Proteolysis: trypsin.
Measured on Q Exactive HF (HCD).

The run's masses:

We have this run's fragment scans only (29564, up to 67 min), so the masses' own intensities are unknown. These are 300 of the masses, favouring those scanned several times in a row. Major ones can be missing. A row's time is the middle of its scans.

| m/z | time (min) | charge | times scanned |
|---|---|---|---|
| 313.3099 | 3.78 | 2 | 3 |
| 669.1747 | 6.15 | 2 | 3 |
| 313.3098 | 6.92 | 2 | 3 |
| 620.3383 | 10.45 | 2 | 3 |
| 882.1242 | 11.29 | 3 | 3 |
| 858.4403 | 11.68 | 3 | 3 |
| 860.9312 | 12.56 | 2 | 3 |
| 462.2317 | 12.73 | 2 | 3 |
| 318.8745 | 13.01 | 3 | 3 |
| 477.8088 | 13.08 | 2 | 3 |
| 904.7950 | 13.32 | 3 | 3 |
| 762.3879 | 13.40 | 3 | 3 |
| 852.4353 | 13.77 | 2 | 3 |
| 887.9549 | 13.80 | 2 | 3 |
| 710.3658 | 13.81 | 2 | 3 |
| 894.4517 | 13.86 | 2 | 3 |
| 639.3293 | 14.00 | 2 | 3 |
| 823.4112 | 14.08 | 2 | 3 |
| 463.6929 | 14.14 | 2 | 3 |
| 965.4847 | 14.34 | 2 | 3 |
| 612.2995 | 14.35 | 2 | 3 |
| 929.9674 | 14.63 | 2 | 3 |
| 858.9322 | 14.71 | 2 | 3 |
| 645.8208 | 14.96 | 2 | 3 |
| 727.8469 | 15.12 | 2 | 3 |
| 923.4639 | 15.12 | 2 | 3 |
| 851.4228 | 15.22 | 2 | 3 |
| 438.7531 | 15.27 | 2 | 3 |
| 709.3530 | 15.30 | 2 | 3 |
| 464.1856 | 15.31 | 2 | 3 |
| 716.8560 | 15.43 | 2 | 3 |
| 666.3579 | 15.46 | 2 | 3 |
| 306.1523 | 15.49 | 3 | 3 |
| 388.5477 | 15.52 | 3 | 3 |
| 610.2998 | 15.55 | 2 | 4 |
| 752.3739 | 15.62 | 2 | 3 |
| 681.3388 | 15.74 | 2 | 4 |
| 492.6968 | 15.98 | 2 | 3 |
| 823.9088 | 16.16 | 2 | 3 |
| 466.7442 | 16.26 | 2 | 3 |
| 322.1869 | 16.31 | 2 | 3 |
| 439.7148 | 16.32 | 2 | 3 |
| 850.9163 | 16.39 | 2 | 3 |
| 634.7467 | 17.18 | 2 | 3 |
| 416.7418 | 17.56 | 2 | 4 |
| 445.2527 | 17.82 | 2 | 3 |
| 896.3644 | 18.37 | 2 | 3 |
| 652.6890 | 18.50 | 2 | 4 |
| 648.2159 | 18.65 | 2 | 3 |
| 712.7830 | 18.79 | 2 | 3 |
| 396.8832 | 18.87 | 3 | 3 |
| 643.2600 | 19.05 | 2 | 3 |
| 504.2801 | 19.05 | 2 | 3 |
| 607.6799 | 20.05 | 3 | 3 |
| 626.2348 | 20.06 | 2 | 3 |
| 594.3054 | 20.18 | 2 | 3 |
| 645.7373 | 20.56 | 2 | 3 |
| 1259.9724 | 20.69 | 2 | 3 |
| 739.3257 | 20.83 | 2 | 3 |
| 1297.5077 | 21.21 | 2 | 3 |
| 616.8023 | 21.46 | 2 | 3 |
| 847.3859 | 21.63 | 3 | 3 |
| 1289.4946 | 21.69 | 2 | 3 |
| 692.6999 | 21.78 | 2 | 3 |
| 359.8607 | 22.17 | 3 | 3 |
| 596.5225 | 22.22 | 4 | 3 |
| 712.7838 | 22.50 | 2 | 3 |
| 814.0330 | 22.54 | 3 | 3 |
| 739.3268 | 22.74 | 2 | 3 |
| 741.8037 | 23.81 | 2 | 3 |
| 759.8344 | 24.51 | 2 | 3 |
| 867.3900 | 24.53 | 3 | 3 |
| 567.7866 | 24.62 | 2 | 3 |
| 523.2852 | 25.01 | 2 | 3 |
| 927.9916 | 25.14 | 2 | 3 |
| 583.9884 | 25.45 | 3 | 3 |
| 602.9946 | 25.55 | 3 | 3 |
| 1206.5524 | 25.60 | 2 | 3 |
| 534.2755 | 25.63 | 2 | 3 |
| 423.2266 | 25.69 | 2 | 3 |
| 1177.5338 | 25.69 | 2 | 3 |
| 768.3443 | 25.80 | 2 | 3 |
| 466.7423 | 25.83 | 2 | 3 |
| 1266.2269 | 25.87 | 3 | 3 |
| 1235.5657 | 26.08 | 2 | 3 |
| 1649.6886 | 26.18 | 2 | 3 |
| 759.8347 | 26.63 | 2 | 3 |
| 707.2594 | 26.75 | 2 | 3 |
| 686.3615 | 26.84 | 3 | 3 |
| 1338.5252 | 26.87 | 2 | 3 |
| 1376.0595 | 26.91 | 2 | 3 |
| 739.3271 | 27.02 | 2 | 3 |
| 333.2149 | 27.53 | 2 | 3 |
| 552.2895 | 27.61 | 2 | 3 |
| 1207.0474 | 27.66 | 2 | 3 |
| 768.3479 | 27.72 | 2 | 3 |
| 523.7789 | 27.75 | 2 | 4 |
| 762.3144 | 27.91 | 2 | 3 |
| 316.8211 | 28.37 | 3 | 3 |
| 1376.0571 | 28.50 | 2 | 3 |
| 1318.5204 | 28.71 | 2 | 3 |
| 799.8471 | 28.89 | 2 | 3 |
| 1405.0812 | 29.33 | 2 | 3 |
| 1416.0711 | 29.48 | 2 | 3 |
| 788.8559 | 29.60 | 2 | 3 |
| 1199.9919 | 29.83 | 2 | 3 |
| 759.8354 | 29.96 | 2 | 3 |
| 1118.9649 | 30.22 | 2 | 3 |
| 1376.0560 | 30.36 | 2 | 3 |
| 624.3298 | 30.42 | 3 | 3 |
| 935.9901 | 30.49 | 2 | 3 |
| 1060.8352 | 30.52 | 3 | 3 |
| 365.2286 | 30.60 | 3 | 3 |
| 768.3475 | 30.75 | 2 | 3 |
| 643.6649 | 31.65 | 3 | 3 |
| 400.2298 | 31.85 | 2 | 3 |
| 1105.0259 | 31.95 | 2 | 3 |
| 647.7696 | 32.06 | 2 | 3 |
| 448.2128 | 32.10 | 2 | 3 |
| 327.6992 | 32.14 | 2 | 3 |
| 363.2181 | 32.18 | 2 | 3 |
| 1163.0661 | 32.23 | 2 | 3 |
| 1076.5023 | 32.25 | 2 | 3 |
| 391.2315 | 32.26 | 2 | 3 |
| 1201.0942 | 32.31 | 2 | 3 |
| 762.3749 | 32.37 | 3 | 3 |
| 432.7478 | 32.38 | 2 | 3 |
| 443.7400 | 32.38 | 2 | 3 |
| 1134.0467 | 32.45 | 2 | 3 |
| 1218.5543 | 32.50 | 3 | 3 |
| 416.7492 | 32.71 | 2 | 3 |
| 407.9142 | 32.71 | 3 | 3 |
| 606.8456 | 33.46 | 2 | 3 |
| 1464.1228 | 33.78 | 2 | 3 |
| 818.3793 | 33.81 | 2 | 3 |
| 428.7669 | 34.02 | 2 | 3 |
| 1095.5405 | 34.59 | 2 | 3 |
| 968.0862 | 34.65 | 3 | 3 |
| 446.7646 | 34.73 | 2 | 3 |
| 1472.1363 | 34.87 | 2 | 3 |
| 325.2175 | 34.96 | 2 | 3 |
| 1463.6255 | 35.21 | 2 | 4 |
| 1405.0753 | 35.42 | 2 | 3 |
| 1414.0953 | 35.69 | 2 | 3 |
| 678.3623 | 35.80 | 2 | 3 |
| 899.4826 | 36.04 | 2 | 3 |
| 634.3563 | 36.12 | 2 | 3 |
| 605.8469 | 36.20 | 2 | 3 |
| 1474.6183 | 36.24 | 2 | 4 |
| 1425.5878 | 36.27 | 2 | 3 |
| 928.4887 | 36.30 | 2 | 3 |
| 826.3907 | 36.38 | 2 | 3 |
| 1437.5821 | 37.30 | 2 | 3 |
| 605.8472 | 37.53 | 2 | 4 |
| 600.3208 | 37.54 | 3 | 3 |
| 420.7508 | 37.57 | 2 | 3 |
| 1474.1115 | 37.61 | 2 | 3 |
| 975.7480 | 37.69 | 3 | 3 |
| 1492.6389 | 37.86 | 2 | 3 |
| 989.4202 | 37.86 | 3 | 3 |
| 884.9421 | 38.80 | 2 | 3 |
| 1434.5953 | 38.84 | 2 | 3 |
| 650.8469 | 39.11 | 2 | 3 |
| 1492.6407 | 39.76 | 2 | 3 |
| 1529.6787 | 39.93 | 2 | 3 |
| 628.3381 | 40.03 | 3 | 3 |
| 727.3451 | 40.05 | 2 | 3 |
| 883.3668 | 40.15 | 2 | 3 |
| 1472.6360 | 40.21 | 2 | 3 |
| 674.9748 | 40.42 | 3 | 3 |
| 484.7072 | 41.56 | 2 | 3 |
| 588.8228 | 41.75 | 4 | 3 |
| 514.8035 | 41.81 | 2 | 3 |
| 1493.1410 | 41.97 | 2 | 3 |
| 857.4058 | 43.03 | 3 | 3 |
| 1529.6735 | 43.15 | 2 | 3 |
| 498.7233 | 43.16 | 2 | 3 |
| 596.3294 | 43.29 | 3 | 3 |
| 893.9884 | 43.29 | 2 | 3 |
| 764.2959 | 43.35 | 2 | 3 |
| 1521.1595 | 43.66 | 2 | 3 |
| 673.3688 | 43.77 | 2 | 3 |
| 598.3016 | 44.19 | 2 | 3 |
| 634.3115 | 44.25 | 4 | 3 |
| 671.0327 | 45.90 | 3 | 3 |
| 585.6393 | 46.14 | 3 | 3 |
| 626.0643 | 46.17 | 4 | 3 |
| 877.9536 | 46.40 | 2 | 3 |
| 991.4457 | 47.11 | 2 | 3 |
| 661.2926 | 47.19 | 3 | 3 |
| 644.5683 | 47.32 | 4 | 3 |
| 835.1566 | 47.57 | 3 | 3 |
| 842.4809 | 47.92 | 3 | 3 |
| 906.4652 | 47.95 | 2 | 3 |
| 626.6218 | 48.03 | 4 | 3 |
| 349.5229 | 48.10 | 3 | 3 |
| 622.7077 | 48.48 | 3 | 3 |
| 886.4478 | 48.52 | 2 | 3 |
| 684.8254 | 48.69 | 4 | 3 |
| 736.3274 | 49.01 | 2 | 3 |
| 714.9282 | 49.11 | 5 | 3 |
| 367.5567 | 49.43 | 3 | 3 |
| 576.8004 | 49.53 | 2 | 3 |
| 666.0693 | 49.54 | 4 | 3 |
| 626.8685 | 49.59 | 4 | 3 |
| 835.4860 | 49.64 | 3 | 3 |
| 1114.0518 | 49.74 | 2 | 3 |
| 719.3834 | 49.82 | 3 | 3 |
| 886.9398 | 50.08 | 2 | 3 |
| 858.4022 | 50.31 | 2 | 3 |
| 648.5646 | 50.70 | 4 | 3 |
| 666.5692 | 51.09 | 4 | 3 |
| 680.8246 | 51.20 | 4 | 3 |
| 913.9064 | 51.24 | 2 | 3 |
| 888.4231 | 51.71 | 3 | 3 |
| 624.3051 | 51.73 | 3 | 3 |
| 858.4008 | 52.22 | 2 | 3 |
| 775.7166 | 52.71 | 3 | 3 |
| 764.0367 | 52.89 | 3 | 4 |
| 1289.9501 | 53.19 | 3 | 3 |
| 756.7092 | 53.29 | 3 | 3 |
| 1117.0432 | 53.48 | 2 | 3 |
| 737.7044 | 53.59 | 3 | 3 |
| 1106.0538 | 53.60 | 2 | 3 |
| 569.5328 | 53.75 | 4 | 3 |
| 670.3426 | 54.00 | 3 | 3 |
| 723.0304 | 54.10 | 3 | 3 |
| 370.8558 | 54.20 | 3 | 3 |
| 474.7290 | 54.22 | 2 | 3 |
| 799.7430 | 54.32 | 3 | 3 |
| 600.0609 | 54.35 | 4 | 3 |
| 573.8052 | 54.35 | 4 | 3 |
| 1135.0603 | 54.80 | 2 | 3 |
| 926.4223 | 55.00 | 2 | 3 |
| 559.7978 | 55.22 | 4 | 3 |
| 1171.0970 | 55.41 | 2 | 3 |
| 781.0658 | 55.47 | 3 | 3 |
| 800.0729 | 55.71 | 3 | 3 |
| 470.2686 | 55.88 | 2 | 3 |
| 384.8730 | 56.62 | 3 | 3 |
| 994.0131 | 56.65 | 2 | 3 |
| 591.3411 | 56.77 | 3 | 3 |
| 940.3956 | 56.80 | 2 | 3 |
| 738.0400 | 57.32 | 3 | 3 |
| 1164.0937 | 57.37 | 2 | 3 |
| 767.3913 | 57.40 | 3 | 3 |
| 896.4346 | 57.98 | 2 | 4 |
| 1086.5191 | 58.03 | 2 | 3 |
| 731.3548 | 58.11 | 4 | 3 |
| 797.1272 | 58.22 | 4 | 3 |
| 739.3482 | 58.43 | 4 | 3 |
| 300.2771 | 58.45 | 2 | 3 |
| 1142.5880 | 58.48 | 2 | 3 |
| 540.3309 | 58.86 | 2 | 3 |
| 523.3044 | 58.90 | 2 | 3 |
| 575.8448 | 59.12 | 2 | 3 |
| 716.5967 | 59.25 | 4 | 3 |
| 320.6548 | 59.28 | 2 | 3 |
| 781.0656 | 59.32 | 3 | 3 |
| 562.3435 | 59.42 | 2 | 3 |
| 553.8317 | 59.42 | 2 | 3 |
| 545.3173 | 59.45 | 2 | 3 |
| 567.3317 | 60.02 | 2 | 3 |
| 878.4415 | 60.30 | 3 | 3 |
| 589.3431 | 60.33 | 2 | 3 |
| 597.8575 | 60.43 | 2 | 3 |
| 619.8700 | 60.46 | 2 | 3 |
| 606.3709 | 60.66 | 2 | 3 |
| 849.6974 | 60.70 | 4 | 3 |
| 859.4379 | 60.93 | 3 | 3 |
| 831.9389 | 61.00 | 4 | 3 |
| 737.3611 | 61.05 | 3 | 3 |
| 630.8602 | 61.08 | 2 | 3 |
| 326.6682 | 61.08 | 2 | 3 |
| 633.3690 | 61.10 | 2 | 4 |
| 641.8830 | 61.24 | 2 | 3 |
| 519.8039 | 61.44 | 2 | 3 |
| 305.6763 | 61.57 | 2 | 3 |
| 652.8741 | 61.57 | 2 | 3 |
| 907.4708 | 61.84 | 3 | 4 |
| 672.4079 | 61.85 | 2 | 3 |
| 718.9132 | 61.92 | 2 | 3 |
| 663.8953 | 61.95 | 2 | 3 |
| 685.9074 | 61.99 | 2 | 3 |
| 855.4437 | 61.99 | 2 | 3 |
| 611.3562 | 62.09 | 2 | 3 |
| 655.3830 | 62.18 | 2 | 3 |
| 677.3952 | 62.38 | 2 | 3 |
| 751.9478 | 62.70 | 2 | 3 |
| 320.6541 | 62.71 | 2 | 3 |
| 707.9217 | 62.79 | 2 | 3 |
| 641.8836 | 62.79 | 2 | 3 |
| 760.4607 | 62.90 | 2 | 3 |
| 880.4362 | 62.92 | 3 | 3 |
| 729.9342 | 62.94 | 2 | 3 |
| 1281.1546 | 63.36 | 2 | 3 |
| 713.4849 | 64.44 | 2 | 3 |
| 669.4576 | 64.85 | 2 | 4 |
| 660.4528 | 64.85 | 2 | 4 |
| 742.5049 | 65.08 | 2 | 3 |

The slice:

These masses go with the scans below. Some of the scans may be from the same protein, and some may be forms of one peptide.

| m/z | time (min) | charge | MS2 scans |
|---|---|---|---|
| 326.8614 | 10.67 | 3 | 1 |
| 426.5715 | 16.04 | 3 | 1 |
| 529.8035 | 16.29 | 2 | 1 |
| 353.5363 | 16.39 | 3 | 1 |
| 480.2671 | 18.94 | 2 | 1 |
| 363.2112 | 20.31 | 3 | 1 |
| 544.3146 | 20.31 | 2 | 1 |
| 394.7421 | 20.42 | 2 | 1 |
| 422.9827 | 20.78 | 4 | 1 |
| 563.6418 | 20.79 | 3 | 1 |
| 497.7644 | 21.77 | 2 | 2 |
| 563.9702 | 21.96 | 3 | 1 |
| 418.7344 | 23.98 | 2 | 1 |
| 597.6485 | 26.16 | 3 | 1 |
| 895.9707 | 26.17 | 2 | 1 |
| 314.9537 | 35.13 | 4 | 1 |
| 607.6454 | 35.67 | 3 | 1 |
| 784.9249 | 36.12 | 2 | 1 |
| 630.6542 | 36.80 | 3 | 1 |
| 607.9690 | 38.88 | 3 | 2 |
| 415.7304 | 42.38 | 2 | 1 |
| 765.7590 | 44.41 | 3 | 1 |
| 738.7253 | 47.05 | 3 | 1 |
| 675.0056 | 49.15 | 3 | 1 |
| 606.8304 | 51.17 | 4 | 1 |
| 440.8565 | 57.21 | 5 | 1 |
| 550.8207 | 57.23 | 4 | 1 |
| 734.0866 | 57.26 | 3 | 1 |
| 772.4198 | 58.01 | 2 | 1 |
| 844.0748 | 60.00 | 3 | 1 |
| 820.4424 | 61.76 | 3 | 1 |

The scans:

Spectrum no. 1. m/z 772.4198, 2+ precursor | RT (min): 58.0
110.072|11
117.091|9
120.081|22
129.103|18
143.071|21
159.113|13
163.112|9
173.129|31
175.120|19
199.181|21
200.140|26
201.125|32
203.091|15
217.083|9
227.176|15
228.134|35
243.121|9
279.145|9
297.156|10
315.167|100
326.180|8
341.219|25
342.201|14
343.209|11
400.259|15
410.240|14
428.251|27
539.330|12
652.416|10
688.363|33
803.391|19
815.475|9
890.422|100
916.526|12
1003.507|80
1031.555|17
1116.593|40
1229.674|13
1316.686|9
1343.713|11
Identified fragments:
175.120 → y1 +R
688.363 → y6
803.391 → y7 +D
890.422 → y8 +S
1003.507 → y9 +I
1116.593 → y10 +L
1229.674 → y11 +L
1343.713 → y12 +N
201.125 → b2 +SI
315.167 → b3 +N
428.251 → b4 +L
297.156 → b3-H2O
410.240 → b4-H2O
173.129 → a2
400.259 → a4
199.181 → int. LL-CO
200.140 → int. IN-CO
227.176 → int. LL
228.134 → int. IN
341.219 → int. INL
Peptide matches:
#1 SINLLISDEELAAR (confidence 99%)

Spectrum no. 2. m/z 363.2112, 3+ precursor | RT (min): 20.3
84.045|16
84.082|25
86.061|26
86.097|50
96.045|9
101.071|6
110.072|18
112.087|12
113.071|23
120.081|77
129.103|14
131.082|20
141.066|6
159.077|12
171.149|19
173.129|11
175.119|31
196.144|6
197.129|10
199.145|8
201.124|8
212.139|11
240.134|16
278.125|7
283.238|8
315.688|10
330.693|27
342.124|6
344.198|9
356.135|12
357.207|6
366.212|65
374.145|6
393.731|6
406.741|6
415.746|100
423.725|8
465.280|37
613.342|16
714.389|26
Identified fragments:
175.119 → y1 +R
315.688 → y5 2+
366.212 → y6 2+ +T
415.746 → y7 2+ +V
465.280 → y8 2+ +V
159.077 → b2 +GT
613.342 → y5-NH3
714.389 → y6-NH3
406.741 → y7-H2O 2+
141.066 → b2-H2O
240.134 → b3-H2O
131.082 → a2
171.149 → int. VV-CO
173.129 → int. TV-CO
199.145 → int. VV
201.124 → int. TV
84.045 → E-H2O immonium
86.097 → L/I immonium
112.087 → R-NH3 immonium
Peptide matches:
#1 GTVVTGRIER (confidence 99%)

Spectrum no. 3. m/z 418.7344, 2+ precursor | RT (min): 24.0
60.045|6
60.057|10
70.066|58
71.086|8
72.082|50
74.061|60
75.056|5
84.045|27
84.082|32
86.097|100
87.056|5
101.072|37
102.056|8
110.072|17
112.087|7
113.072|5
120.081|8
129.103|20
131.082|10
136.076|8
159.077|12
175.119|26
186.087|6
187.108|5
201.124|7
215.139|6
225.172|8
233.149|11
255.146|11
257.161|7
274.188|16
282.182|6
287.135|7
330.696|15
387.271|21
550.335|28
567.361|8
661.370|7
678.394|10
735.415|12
Identified fragments:
175.119 → y1 +R
274.188 → y2 +V
387.271 → y3 +I
550.335 → y4 +Y
678.394 → y5 +Q
735.415 → y6 +G
159.077 → b2 +TG
287.135 → b3 +Q
257.161 → y2-NH3
661.370 → y5-NH3
74.061 → a1
131.082 → a2
186.087 → int. GQ
72.082 → V immonium
84.045 → Q-NH3 immonium
86.097 → L/I immonium
101.072 → Q immonium
112.087 → R-NH3 immonium
136.076 → Y immonium
Peptide matches:
#1 TGQYIVR (confidence 99%)

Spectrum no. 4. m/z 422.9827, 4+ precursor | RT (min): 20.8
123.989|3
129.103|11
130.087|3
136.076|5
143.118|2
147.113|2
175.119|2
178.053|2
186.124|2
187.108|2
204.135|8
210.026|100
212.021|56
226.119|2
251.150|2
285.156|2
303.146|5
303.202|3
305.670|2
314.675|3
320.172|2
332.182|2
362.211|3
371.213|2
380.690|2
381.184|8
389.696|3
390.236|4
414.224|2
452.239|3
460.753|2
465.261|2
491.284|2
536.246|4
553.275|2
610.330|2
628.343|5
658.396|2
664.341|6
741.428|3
Identified fragments:
147.113 → y1 +K
204.135 → y2 +G
303.202 → y3 +V
390.236 → y4 +S
491.284 → y5 +T
628.343 → y6 +H
314.675 → y6 2+
741.428 → y7 +I
371.213 → y7 2+
320.172 → b2 +YR
536.246 → b4 +TD
664.341 → b5 +K
389.696 → b6 2+ +N
129.103 → y1-H2O
130.087 → y1-NH3
186.124 → y2-H2O
187.108 → y2-NH3
610.330 → y6-H2O
305.670 → y6-H2O 2+
362.211 → y7-H2O 2+
303.146 → b2-NH3
380.690 → b6-H2O 2+
381.184 → b6-NH3 2+
285.156 → int. NGI
136.076 → Y immonium
Peptide matches:
#1 YRTDKNGIIHTSVGK (confidence 99%)

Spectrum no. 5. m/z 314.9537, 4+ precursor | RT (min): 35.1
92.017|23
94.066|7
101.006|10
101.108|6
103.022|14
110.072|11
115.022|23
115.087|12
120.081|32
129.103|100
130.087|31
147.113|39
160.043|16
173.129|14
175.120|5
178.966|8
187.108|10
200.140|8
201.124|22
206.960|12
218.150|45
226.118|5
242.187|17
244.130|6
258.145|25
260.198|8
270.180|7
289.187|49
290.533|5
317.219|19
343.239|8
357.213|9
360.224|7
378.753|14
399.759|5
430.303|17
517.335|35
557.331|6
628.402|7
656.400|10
Identified fragments:
147.113 → y1 +K
218.150 → y2 +A
289.187 → y3 +A
360.224 → y4 +A
242.187 → b2 +IK
399.759 → b7 2+
129.103 → y1-H2O
130.087 → y1-NH3
200.140 → y2-H2O
201.124 → y2-NH3
357.213 → int. IKD
101.108 → K immonium
Peptide matches:
#1 IKLSIKDVAAAK (confidence 99%)

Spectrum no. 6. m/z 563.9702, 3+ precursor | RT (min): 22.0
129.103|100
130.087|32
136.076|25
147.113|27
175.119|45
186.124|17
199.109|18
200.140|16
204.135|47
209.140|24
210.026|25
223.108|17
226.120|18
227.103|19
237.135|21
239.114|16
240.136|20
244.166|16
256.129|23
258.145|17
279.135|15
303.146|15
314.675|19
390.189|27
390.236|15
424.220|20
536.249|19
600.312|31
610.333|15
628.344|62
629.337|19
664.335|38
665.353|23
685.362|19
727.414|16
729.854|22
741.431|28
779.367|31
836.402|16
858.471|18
Compared with scan 4, this peptide measures about 0.99 Da heavier. Shared peaks include scan 4's b4, b5, y1, y2, y4, y6, y6 2+ and y7. Shifted by that mass, divided by the ion's charge: scan 4's b6 2+ to 390.189.
Identified fragments:
147.113 → y1 +K
204.135 → y2 +G
390.236 → y4 +SV
628.344 → y6 +HT
314.675 → y6 2+
741.431 → y7 +I
536.249 → b4
664.335 → b5 +K
779.367 → b6 +N[Deamidated]
390.189 → b6 2+
836.402 → b7 +G
600.312 → b10 2+ +IIH
129.103 → y1-H2O
130.087 → y1-NH3
186.124 → y2-H2O
610.333 → y6-H2O
303.146 → b2-NH3
239.114 → int. HT
136.076 → Y immonium
Peptide matches:
#1 YRTDKN[Deamidated]GIIHTSVGK (confidence 95%)

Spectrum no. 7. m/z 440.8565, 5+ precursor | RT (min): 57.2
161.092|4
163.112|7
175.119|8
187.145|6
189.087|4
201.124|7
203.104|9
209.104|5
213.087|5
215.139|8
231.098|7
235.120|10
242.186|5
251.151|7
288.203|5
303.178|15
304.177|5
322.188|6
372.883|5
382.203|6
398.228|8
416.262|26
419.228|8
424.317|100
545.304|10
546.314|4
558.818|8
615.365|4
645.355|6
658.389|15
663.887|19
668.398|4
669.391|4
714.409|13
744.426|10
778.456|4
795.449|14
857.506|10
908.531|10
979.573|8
Identified fragments:
175.119 → y1 +R
303.178 → y3 +GA
416.262 → y4 +L
545.304 → y5 +E
658.389 → y6 +I
795.449 → y7 +H
398.228 → y7 2+
908.531 → y8 +L
979.573 → y9 +A
558.818 → y10 2+ +H
372.883 → y10 3+
615.365 → y11 2+ +L
663.887 → y12 2+ +P
714.409 → y13 2+ +T
778.456 → y14 2+ +K
189.087 → b2 +ST
161.092 → a2
187.145 → int. TL-CO
203.104 → int. TE-CO
209.104 → int. HA
213.087 → int. TE-H2O
215.139 → int. TL
231.098 → int. TE
242.186 → int. LK
251.151 → int. LH
322.188 → int. LHA
Peptide matches:
#1 STETLLKTPLHALHIELGAR (confidence 99%)

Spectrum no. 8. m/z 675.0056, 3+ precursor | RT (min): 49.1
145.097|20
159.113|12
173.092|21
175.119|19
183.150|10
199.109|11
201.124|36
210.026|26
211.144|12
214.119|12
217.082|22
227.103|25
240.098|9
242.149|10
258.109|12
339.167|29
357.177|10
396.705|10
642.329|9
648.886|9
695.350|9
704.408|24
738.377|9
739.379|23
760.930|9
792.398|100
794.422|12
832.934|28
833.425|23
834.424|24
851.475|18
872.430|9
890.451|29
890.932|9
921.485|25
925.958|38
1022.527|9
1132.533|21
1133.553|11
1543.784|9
Identified fragments:
175.119 → y1 +R
695.350 → y6
792.398 → y7 +P
396.705 → y7 2+
832.934 → y16 2+
890.451 → y17 2+ +D
925.958 → y18 2+ +A
173.092 → b2 +TA
1132.533 → b12
339.167 → y6-H2O 2+
872.430 → b18-H2O 2+
145.097 → a2
214.119 → int. NV
258.109 → int. AAD
357.177 → int. AGEV
Peptide matches:
#1 TAADAAARFAGEVPGNVYSR (confidence 90%)

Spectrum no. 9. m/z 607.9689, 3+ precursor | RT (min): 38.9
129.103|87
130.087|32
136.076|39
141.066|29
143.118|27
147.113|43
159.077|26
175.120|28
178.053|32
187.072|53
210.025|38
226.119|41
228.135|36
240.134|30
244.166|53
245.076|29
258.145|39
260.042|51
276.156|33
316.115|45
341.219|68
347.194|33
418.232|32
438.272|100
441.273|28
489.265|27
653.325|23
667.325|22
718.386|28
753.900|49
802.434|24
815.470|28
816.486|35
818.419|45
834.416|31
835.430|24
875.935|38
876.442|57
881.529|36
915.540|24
Identified fragments:
147.113 → y1 +K
276.156 → y2 +Q[Deamidated]
347.194 → y3 +A
418.232 → y4 +A
489.265 → y5 +A
802.434 → y8 +EAL
718.386 → y13 2+
753.900 → y14 2+ +A
818.419 → y15 2+ +E
875.935 → y16 2+ +D
187.072 → b2 +AD
316.115 → b3 +E
834.416 → b7
667.325 → b12 2+
129.103 → y1-H2O
130.087 → y1-NH3
258.145 → y2-H2O
159.077 → a2
136.076 → Y immonium
876.442 → y16 2+ isotope
Peptide matches:
#1 ADEAYRKADEALAAAQ[Deamidated]K (confidence 99%)

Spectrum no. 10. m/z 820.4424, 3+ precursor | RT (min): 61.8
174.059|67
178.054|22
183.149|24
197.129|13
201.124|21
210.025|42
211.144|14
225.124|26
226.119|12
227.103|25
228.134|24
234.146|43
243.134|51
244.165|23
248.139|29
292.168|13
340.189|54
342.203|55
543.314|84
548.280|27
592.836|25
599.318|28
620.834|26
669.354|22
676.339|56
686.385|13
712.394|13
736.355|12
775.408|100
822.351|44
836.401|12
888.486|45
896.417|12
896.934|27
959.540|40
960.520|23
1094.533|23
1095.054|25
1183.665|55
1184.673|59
Identified fragments:
548.280 → y6
676.339 → y7 +Q
775.408 → y8 +V
888.486 → y9 +I
686.385 → b7
669.354 → b7-NH3
620.834 → b13-H2O 2+
Peptide matches:
#1 QTGKTAVIGSLSDIEAIVQGSAGTR (confidence 90%)

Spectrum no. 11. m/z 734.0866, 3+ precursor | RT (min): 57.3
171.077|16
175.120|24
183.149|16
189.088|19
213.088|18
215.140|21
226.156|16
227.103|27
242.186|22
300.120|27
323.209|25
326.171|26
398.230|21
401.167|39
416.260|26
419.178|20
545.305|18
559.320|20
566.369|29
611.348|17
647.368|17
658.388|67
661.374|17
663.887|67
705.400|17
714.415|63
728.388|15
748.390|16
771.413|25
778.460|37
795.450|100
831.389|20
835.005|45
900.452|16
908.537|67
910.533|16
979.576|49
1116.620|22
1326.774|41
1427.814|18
The same neutral mass as scan 7, in a different charge state and at about the same time. The peaks in common include that scan's y6, y7, y7 2+, y8, y9, y12 2+, y13 2+ and y14 2+.
Identified fragments:
175.120 → y1 +R
416.260 → y4 +LGA
545.305 → y5 +E
658.388 → y6 +I
795.450 → y7 +H
398.230 → y7 2+
908.537 → y8 +L
979.576 → y9 +A
1116.620 → y10 +H
1326.774 → y12 +PL
663.887 → y12 2+
1427.814 → y13 +T
714.415 → y13 2+
778.460 → y14 2+ +K
835.005 → y15 2+ +L
189.088 → b2 +ST
419.178 → b4 +ET
611.348 → b11 2+
705.400 → y13-H2O 2+
171.077 → b2-H2O
300.120 → b3-H2O
401.167 → b4-H2O
215.140 → int. TL
242.186 → int. LK
Peptide matches:
#1 STETLLKTPLHALHIELGAR (confidence 99%)

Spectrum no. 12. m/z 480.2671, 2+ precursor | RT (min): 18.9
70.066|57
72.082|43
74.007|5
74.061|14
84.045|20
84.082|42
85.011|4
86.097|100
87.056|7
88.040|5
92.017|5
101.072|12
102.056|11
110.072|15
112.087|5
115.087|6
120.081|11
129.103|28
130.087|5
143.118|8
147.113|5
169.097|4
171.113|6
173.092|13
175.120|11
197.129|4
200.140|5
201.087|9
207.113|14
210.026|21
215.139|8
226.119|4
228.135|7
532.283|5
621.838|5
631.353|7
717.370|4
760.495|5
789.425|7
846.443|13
Identified fragments:
175.120 → y1 +R
532.283 → y5
631.353 → y6 +V
789.425 → y8 +GT
846.443 → y9 +G
171.113 → b2 +LG
228.135 → b3 +G
143.118 → a2
200.140 → a3
72.082 → V immonium
74.061 → T immonium
86.097 → L/I immonium
87.056 → N immonium
112.087 → R-NH3 immonium
Peptide matches:
#1 LGGTVNAATR (confidence 99%)

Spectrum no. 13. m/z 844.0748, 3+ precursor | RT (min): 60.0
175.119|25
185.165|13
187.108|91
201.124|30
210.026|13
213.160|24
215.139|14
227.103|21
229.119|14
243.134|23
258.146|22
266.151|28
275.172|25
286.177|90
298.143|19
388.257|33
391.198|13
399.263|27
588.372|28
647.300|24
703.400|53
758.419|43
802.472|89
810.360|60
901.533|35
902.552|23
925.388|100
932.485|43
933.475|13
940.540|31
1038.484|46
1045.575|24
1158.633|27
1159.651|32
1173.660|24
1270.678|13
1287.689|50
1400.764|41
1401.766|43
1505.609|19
Identified fragments:
175.119 → y1 +R
647.300 → y5
810.360 → y6 +Y
925.388 → y7 +D
1038.484 → y8 +I
391.198 → b3 +LYN
Peptide matches:
#1 LYNAVQYGIDANGLIDYDEVER (confidence 90%)
Likely also present: SVVLEEQVVDTVLQK [z=2] - b2 187.108, y2 275.172, b3 286.177, y3 388.257, b4 399.263, y5 588.372, y6 703.400, y7 802.472, y8 901.533, y10 1158.633, y12 1400.764

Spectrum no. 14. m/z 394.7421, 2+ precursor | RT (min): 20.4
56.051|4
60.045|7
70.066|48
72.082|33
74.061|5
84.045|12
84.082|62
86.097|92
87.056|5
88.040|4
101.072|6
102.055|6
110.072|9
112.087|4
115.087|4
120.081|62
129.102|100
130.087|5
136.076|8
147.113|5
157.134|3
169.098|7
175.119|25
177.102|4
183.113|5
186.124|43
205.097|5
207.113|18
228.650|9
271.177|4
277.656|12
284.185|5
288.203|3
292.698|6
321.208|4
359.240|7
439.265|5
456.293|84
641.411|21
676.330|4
Identified fragments:
175.119 → y1 +R
288.203 → y2 +L
359.240 → y3 +A
456.293 → y4 +P
228.650 → y4 2+
292.698 → y5 2+ +K
641.411 → y6 +G
321.208 → y6 2+
205.097 → b2 +FG
271.177 → y2-NH3
439.265 → y4-NH3
284.185 → y5-NH3 2+
207.113 → b4-NH3 2+
177.102 → a2
169.098 → int. PA
186.124 → int. GK
70.066 → P immonium
84.082 → K-NH3 immonium
86.097 → L/I immonium
112.087 → R-NH3 immonium
120.081 → F immonium
Peptide matches:
#1 FGKPALR (confidence 98%)

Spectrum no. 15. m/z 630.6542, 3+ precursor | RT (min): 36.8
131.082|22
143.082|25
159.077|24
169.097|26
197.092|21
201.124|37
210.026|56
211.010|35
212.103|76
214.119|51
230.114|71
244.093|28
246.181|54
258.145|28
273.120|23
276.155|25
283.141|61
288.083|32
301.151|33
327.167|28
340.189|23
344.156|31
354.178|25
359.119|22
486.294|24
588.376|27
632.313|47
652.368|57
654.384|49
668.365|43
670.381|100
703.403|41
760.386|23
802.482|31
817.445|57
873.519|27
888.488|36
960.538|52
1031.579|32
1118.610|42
Identified fragments:
246.181 → y2 +VK
588.376 → y5 +VKD
703.403 → y6 +D
802.482 → y7 +V
873.519 → y8 +A
960.538 → y9 +S
1031.579 → y10 +A
1118.610 → y11 +S
143.082 → b2 +AA
230.114 → b3 +S
301.151 → b4 +A
212.103 → b3-H2O
283.141 → b4-H2O
354.178 → b5-H2O
244.093 → int. AGD
258.145 → int. SAV
288.083 → int. GDD
359.119 → int. AGDD
Peptide matches:
#1 AASAAGDDLSASAVDVKDVK (confidence 99%)

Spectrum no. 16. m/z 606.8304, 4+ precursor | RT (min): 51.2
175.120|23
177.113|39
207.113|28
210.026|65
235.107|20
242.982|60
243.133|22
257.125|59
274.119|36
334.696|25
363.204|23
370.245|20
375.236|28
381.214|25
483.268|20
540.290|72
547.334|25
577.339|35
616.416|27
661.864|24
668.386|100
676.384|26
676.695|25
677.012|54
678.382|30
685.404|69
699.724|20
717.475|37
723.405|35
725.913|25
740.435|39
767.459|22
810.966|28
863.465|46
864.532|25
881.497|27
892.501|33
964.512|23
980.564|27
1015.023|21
Identified fragments:
175.120 → y1 +R
483.268 → y5
540.290 → y6 +G
668.386 → y7 +K
334.696 → y7 2+
767.459 → y8 +V
881.497 → y9 +N
980.564 → y10 +V
661.864 → y13 2+ +NLD
725.913 → y14 2+ +K
810.966 → y16 2+ +GL
892.501 → y17 2+ +Y
699.724 → y20 3+ +ALE
723.405 → y21 3+ +A
257.125 → b3 +AGQ
Peptide matches:
#1 AGQAALEYGLKNLDVNVKGPGPGR (confidence 99%)
Likely also present: AAKVLEQLTGQTPVFSK [z=3] - b4 370.245, y3 381.214, y5 577.339, y6 678.382, b7 740.435, y8 863.465, y9 964.512

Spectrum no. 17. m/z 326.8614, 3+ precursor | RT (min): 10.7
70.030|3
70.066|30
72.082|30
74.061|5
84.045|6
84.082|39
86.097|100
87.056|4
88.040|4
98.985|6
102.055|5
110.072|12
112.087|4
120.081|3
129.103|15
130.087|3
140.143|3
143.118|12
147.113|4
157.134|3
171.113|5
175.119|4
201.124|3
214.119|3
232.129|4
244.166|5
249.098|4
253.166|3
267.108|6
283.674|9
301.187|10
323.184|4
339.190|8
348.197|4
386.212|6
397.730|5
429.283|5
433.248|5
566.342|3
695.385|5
Identified fragments:
147.113 → y1 +K
74.061 → y1 2+
244.166 → y2 +P
429.283 → y3 +K[Carbamidomethyl]
566.342 → y4 +H
283.674 → y4 2+
695.385 → y5 +E
348.197 → y5 2+
397.730 → y6 2+ +V
433.248 → y7 2+ +A
129.103 → y1-H2O
130.087 → y1-NH3
339.190 → y5-H2O 2+
157.134 → a2
143.118 → int. AV-CO
171.113 → int. AV
249.098 → int. EH-H2O
267.108 → int. EH
323.184 → int. HK[Carbamidomethyl]
70.066 → P immonium
72.082 → V immonium
84.045 → E-H2O immonium
84.082 → K-NH3 immonium
86.097 → L/I immonium
102.055 → E immonium
110.072 → H immonium
Peptide matches:
#1 LAVEHK[Carbamidomethyl]PK (confidence 70%)

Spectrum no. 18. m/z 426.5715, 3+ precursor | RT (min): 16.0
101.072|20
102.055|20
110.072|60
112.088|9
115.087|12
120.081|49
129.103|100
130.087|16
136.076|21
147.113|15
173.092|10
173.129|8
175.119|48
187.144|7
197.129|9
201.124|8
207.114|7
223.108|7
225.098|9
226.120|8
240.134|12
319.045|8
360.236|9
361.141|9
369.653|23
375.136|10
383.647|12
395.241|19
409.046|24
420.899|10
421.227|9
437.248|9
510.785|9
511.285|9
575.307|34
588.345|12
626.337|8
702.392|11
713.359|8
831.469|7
Identified fragments:
175.119 → y1 +R
437.248 → y3 +YV
510.785 → y9 2+
575.307 → y10 2+ +E
421.227 → b8 2+
240.134 → b2-H2O
420.899 → parent-NH3 3+
102.055 → E immonium
112.088 → R-NH3 immonium
136.076 → Y immonium
511.285 → y9 2+ isotope
Peptide matches:
#1 KEAREAGVYVR (confidence 90%)

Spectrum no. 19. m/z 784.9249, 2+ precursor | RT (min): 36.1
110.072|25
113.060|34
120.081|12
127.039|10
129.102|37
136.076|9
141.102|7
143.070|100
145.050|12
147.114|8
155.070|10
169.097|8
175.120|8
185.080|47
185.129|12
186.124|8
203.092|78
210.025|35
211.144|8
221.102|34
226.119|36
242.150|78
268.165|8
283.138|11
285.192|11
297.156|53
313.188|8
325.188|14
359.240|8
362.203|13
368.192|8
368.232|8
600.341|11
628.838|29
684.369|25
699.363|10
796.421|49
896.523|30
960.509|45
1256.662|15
Identified fragments:
147.114 → y1 +K
362.203 → y4 +AGS
960.509 → y10
1256.662 → y13 +PAQ
628.838 → y13 2+
185.129 → b2 +AL
242.150 → b3 +G
313.188 → b4 +A
129.102 → y1-H2O
896.523 → y10-CH4SO
285.192 → a4
226.119 → int. GAP
297.156 → int. PAQ
368.192 → int. APAQ
Peptide matches:
#1 ALGAPAQPM[Oxidation]AAIVAGSK (confidence 90%)

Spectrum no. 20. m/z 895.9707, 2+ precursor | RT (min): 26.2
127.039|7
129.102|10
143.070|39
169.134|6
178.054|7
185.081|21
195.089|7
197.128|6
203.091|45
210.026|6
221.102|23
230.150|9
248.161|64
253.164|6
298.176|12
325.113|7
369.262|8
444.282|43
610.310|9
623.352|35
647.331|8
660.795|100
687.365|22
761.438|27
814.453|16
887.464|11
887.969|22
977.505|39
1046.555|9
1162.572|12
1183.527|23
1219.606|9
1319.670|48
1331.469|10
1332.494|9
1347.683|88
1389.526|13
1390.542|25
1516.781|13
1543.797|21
Identified fragments:
248.161 → y2 +TK
444.282 → y4 +PV
814.453 → y8
369.262 → b3 +RLV
761.438 → b6 +TYQ
977.505 → b8 +TD
1162.572 → b10 +AN
1219.606 → b11 +G
610.310 → b11 2+
1347.683 → b12 +Q
1543.797 → b14 +PV
129.102 → y1-H2O
230.150 → y2-H2O
253.164 → b2-NH3
1319.670 → a12
887.464 → parent-NH3 2+
169.134 → int. PV-CO
197.128 → int. PV
298.176 → int. PVT
887.969 → parent-NH3 2+ isotope
Peptide matches:
#1 RLVTYQTDANGQPVTK (confidence 90%)

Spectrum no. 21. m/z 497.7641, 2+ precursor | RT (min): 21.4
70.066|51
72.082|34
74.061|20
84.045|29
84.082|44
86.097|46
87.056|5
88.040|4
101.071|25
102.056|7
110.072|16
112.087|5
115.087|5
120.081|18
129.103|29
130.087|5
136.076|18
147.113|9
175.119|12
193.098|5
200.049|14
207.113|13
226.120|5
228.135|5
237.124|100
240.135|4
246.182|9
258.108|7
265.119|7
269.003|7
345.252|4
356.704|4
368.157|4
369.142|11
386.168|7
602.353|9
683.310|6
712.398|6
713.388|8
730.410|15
Identified fragments:
147.113 → y1 +K
246.182 → y2 +V
345.252 → y3 +V
602.353 → y5 +Q[Deamidated]Q
730.410 → y6 +Q
265.119 → b2 +TY
129.103 → y1-H2O
130.087 → y1-NH3
713.388 → y6-NH3
74.061 → a1
237.124 → a2
386.168 → int. QQ[Deamidated]Q
72.082 → V immonium
84.045 → Q-NH3 immonium
84.082 → K-NH3 immonium
101.071 → Q immonium
136.076 → Y immonium
Peptide matches:
#1 TYQQ[Deamidated]QVVK (confidence 50%)
#2 TYQQQ[Deamidated]VVK (confidence 35%)

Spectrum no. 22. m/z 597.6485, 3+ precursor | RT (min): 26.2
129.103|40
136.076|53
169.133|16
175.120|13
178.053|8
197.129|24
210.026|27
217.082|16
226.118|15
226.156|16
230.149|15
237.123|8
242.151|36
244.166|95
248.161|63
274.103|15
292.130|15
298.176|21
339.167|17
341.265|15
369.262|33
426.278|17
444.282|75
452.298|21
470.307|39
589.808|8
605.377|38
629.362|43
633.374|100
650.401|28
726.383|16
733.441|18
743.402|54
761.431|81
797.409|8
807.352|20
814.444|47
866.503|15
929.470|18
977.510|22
Same neutral mass as scan 20, in a different charge state and at about the same time. The peaks in common include scan 20's b3, b6, b8, y2, y4 and y8.
Identified fragments:
248.161 → y2 +TK
444.282 → y4 +PV
629.362 → y6 +GQ
743.402 → y7 +N
814.444 → y8 +A
929.470 → y9 +D
369.262 → b3 +RLV
470.307 → b4 +T
633.374 → b5 +Y
761.431 → b6 +Q
977.510 → b8 +TD
129.103 → y1-H2O
230.149 → y2-H2O
726.383 → y7-NH3
797.409 → y8-NH3
452.298 → b4-H2O
341.265 → a3
605.377 → a5
733.441 → a6
169.133 → int. PV-CO
197.129 → int. PV
217.082 → int. TD
226.118 → int. QP
292.130 → int. YQ
298.176 → int. PVT
136.076 → Y immonium
Peptide matches:
#1 RLVTYQTDANGQPVTK (confidence 99%)

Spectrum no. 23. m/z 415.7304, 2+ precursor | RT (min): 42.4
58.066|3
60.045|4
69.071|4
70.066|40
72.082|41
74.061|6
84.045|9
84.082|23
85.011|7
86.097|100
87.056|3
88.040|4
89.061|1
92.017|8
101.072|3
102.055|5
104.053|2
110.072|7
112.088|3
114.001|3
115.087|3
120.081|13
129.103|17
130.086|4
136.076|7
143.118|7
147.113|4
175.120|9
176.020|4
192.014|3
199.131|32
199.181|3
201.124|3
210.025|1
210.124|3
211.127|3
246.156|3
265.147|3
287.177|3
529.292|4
Identified fragments:
175.120 → y1 +R
246.156 → y2 +A
529.292 → y4 +PW
265.147 → y4 2+
60.045 → a1
70.066 → P immonium
74.061 → T immonium
86.097 → L/I immonium
112.088 → R-NH3 immonium
Peptide matches:
#1 STLPWAR (confidence 80%)

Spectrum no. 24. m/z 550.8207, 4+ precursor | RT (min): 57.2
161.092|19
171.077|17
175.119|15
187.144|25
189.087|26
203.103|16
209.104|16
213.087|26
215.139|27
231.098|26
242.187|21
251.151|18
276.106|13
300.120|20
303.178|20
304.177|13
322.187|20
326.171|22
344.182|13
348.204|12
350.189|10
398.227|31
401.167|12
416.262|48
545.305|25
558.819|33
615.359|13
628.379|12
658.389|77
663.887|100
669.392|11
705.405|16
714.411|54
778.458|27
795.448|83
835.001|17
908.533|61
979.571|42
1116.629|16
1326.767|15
Same neutral mass as scan 7, at another charge and at about the same time. Recurring here: that scan's y7 2+, y8, y9, y10 2+, y11 2+, y12 2+, y13 2+ and y14 2+.
Identified fragments:
175.119 → y1 +R
303.178 → y3 +GA
416.262 → y4 +L
545.305 → y5 +E
658.389 → y6 +I
795.448 → y7 +H
398.227 → y7 2+
908.533 → y8 +L
979.571 → y9 +A
1116.629 → y10 +H
558.819 → y10 2+
615.359 → y11 2+ +L
1326.767 → y12 +P
663.887 → y12 2+
714.411 → y13 2+ +T
778.458 → y14 2+ +K
835.001 → y15 2+ +L
628.379 → y17 3+ +TL
189.087 → b2 +ST
705.405 → y13-H2O 2+
171.077 → b2-H2O
300.120 → b3-H2O
401.167 → b4-H2O
161.092 → a2
187.144 → int. TL-CO
203.103 → int. TE-CO
209.104 → int. HA
213.087 → int. TE-H2O
215.139 → int. TL
231.098 → int. TE
242.187 → int. LK
251.151 → int. LH
322.187 → int. LHA
326.171 → int. ETL-H2O
344.182 → int. ETL
348.204 → int. PLH
Peptide matches:
#1 STETLLKTPLHALHIELGAR (confidence 90%)

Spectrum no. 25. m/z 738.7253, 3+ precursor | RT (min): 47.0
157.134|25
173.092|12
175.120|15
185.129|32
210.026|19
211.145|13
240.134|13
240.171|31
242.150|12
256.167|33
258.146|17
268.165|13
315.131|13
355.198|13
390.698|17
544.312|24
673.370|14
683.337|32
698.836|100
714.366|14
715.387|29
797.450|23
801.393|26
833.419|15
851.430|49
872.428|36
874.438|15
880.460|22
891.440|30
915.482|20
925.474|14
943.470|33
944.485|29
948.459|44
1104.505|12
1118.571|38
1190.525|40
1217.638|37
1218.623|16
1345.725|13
Identified fragments:
175.120 → y1 +R
891.440 → y8
948.459 → y9 +G
1118.571 → y11 +GI
1217.638 → y12 +V
1345.725 → y13 +K
673.370 → y13 2+
915.482 → y19 2+
185.129 → b2 +AL
256.167 → b3 +A
851.430 → b10-H2O
157.134 → a2
240.134 → int. GSI-H2O
258.146 → int. GSI
268.165 → int. IGP
315.131 → int. AGAD
355.198 → int. PGSI
Peptide matches:
#1 ALAEAGADAVKVGIGPGSIC[Carbamidomethyl]TTR (confidence 90%)

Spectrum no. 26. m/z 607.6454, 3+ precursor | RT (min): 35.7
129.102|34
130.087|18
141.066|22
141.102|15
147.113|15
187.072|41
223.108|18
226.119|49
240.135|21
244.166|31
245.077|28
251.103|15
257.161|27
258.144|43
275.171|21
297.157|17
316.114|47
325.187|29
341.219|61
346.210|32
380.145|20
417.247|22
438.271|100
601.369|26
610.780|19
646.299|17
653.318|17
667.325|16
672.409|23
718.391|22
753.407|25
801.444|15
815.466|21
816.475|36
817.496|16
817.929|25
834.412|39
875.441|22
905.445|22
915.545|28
Compared with scan 9, this peptide measures about 0.97 Da lighter. Shared peaks include that scan's b2, b3, b7, b12 2+ and y1. Shifted by that mass, divided by the ion's charge: that scan's y14 2+ to 753.407, y15 2+ to 817.929, y16 2+ to 875.441.
Identified fragments:
147.113 → y1 +K
275.171 → y2 +Q
346.210 → y3 +A
417.247 → y4 +A
601.369 → y6 +LA
672.409 → y7 +A
801.444 → y8 +E
753.407 → y14 2+
817.929 → y15 2+ +E
875.441 → y16 2+ +D
187.072 → b2 +AD
316.114 → b3 +E
834.412 → b7
905.445 → b8 +A
610.780 → b11 2+ +DEA
667.325 → b12 2+ +L
129.102 → y1-H2O
130.087 → y1-NH3
257.161 → y2-H2O
258.144 → y2-NH3
245.077 → int. DE
Peptide matches:
#1 ADEAYRKADEALAAAQK (confidence 99%)

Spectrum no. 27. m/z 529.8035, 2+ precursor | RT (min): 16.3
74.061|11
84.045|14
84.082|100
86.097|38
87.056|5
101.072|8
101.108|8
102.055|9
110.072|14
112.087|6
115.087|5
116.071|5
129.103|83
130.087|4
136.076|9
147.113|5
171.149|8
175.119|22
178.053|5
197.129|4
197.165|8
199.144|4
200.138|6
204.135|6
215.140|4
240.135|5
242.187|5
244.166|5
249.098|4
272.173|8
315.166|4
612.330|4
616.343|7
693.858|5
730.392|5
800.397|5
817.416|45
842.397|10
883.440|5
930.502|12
Identified fragments:
175.119 → y1 +R
616.343 → y6
730.392 → y7 +N
817.416 → y8 +S
930.502 → y9 +I
242.187 → b2 +KI
800.397 → y8-NH3
101.108 → a1
315.166 → int. ISN
84.045 → E-H2O immonium
84.082 → K-NH3 immonium
86.097 → L/I immonium
87.056 → N immonium
102.055 → E immonium
112.087 → R-NH3 immonium
Peptide matches:
#1 KISNGVGVER (confidence 99%)

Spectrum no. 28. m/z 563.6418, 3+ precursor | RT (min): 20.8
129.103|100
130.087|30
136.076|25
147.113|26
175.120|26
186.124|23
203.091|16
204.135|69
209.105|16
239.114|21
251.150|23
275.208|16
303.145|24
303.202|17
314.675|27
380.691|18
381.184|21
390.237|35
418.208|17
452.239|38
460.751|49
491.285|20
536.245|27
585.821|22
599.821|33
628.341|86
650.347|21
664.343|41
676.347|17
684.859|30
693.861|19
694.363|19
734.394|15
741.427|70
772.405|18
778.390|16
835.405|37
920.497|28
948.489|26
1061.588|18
The same neutral mass as scan 4, in a different charge state and at about the same time. Shared peaks include that scan's y1, y2, y3, y4, y5, y6, y6 2+ and y7.
Identified fragments:
147.113 → y1 +K
204.135 → y2 +G
303.202 → y3 +V
390.237 → y4 +S
491.285 → y5 +T
628.341 → y6 +H
314.675 → y6 2+
741.427 → y7 +I
536.245 → b4
664.343 → b5 +K
778.390 → b6 +N
835.405 → b7 +G
418.208 → b7 2+
948.489 → b8 +I
1061.588 → b9 +I
599.821 → b10 2+ +H
650.347 → b11 2+ +T
693.861 → b12 2+ +S
129.103 → y1-H2O
130.087 → y1-NH3
186.124 → y2-H2O
303.145 → b2-NH3
380.691 → b6-H2O 2+
381.184 → b6-NH3 2+
684.859 → b12-H2O 2+
734.394 → b13-H2O 2+
920.497 → a8
239.114 → int. HT
251.150 → int. IH
136.076 → Y immonium
694.363 → b12 2+ isotope
Peptide matches:
#1 YRTDKNGIIHTSVGK (confidence 99%)

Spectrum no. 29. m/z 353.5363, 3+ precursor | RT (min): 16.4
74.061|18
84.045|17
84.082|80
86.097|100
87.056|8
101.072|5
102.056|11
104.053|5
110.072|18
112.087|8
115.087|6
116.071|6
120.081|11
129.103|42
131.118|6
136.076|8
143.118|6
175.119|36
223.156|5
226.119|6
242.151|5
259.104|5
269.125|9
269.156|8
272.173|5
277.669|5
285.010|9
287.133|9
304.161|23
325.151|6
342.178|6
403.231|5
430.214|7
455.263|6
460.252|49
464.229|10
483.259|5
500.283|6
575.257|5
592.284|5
Identified fragments:
175.119 → y1 +R
304.161 → y2 +E
403.231 → y3 +V
460.252 → y4 +G
500.283 → b5
287.133 → y2-NH3
483.259 → b5-NH3
259.104 → int. SNG
84.045 → E-H2O immonium
84.082 → K-NH3 immonium
86.097 → L/I immonium
87.056 → N immonium
102.056 → E immonium
112.087 → R-NH3 immonium
Peptide matches:
#1 KISNGVGVER (confidence 99%)

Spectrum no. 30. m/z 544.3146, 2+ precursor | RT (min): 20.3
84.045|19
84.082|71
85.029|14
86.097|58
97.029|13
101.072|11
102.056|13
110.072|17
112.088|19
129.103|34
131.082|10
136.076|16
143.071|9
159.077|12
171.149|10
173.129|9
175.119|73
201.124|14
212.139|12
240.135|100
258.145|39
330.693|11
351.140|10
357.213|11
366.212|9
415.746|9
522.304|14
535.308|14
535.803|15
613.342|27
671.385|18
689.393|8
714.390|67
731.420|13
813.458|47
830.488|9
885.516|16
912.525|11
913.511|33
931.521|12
The same neutral mass as scan 2, in a different charge state and at about the same time. The peaks in common include scan 2's b2, y1, y6 2+ and y7 2+.
Identified fragments:
175.119 → y1 +R
731.420 → y6
366.212 → y6 2+
830.488 → y7 +V
415.746 → y7 2+
159.077 → b2 +GT
258.145 → b3 +V
357.213 → b4 +V
671.385 → b7 +TGR
913.511 → b9 +IE
613.342 → y5-NH3
714.390 → y6-NH3
813.458 → y7-NH3
912.525 → y8-NH3
240.135 → b3-H2O
131.082 → a2
885.516 → a9
535.308 → parent-H2O 2+
535.803 → parent-NH3 2+
173.129 → int. TV-CO
201.124 → int. TV
84.045 → E-H2O immonium
86.097 → L/I immonium
102.056 → E immonium
112.088 → R-NH3 immonium
Peptide matches:
#1 GTVVTGRIER (confidence 99%)

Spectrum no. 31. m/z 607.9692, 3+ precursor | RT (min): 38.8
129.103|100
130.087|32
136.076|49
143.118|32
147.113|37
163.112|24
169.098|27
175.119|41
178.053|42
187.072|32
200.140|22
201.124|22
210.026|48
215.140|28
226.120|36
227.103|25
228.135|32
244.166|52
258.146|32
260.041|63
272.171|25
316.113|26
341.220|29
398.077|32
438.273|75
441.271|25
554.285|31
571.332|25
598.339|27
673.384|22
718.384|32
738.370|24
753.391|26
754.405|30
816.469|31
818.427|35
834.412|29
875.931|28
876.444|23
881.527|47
Same precursor as scan 9 and at about the same time. The peaks in common include scan 9's b2, b3, b7, y1, y13 2+, y15 2+ and y16 2+.
Identified fragments:
147.113 → y1 +K
673.384 → y7
718.384 → y13 2+
818.427 → y15 2+ +EA
875.931 → y16 2+ +D
187.072 → b2 +AD
316.113 → b3 +E
834.412 → b7
738.370 → b14 2+
129.103 → y1-H2O
130.087 → y1-NH3
258.146 → y2-H2O
136.076 → Y immonium
Peptide matches:
#1 ADEAYRKADEALAAAQ[Deamidated]K (confidence 95%)

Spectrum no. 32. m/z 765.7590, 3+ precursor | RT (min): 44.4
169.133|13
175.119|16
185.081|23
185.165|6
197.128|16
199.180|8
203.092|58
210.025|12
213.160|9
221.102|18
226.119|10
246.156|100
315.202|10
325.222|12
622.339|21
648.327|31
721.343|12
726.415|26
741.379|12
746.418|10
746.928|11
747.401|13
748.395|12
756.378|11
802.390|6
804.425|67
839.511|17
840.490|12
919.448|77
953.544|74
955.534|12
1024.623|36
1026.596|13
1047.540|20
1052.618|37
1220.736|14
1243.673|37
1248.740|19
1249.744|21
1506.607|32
Identified fragments:
175.119 → y1 +R
246.156 → y2 +A
648.327 → y6
747.401 → y7 +V
804.425 → y8 +G
919.448 → y9 +D
1047.540 → y10 +K
1243.673 → y12 +PV
622.339 → y12 2+
213.160 → b2 +VL
726.415 → b6
839.511 → b7 +L
953.544 → b8 +N
1052.618 → b9 +V
1248.740 → b11 +PV
746.418 → b13 2+ +KD
185.165 → a2
1024.623 → a9
1220.736 → a11
169.133 → int. VP-CO
197.128 → int. VP
325.222 → int. PVK
1249.744 → b11 isotope
Peptide matches:
#1 VLIREDLNVPVKDGVVTSDAR (confidence 99%)

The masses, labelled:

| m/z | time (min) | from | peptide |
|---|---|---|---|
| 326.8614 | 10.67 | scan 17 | LAVEHK[Carbamidomethyl]PK (uncertain) |
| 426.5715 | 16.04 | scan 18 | KEAREAGVYVR |
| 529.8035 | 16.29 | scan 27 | KISNGVGVER |
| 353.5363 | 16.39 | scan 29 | KISNGVGVER |
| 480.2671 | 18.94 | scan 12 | LGGTVNAATR |
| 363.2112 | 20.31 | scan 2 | GTVVTGRIER |
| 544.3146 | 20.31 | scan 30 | GTVVTGRIER |
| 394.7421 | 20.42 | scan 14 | FGKPALR |
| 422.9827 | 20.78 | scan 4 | YRTDKNGIIHTSVGK |
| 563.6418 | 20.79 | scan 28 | YRTDKNGIIHTSVGK |
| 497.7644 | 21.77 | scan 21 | TYQQ[Deamidated]QVVK (site uncertain) |
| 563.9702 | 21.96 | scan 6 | YRTDKN[Deamidated]GIIHTSVGK |
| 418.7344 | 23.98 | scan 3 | TGQYIVR |
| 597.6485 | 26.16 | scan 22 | RLVTYQTDANGQPVTK |
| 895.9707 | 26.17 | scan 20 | RLVTYQTDANGQPVTK |
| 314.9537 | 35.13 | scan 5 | IKLSIKDVAAAK |
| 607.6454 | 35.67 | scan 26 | ADEAYRKADEALAAAQK |
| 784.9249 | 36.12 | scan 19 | ALGAPAQPM[Oxidation]AAIVAGSK |
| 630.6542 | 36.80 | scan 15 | AASAAGDDLSASAVDVKDVK |
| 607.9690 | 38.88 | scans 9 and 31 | ADEAYRKADEALAAAQ[Deamidated]K |
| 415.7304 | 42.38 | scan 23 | STLPWAR (uncertain) |
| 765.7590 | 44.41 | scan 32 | VLIREDLNVPVKDGVVTSDAR |
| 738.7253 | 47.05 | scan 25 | ALAEAGADAVKVGIGPGSIC[Carbamidomethyl]TTR |
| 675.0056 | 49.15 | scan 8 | TAADAAARFAGEVPGNVYSR |
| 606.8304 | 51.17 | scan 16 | AGQAALEYGLKNLDVNVKGPGPGR |
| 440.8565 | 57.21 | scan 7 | STETLLKTPLHALHIELGAR |
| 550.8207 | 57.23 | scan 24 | STETLLKTPLHALHIELGAR |
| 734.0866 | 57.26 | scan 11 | STETLLKTPLHALHIELGAR |
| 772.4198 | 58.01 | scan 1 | SINLLISDEELAAR |
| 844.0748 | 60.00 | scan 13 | LYNAVQYGIDANGLIDYDEVER |
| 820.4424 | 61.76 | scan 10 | QTGKTAVIGSLSDIEAIVQGSAGTR |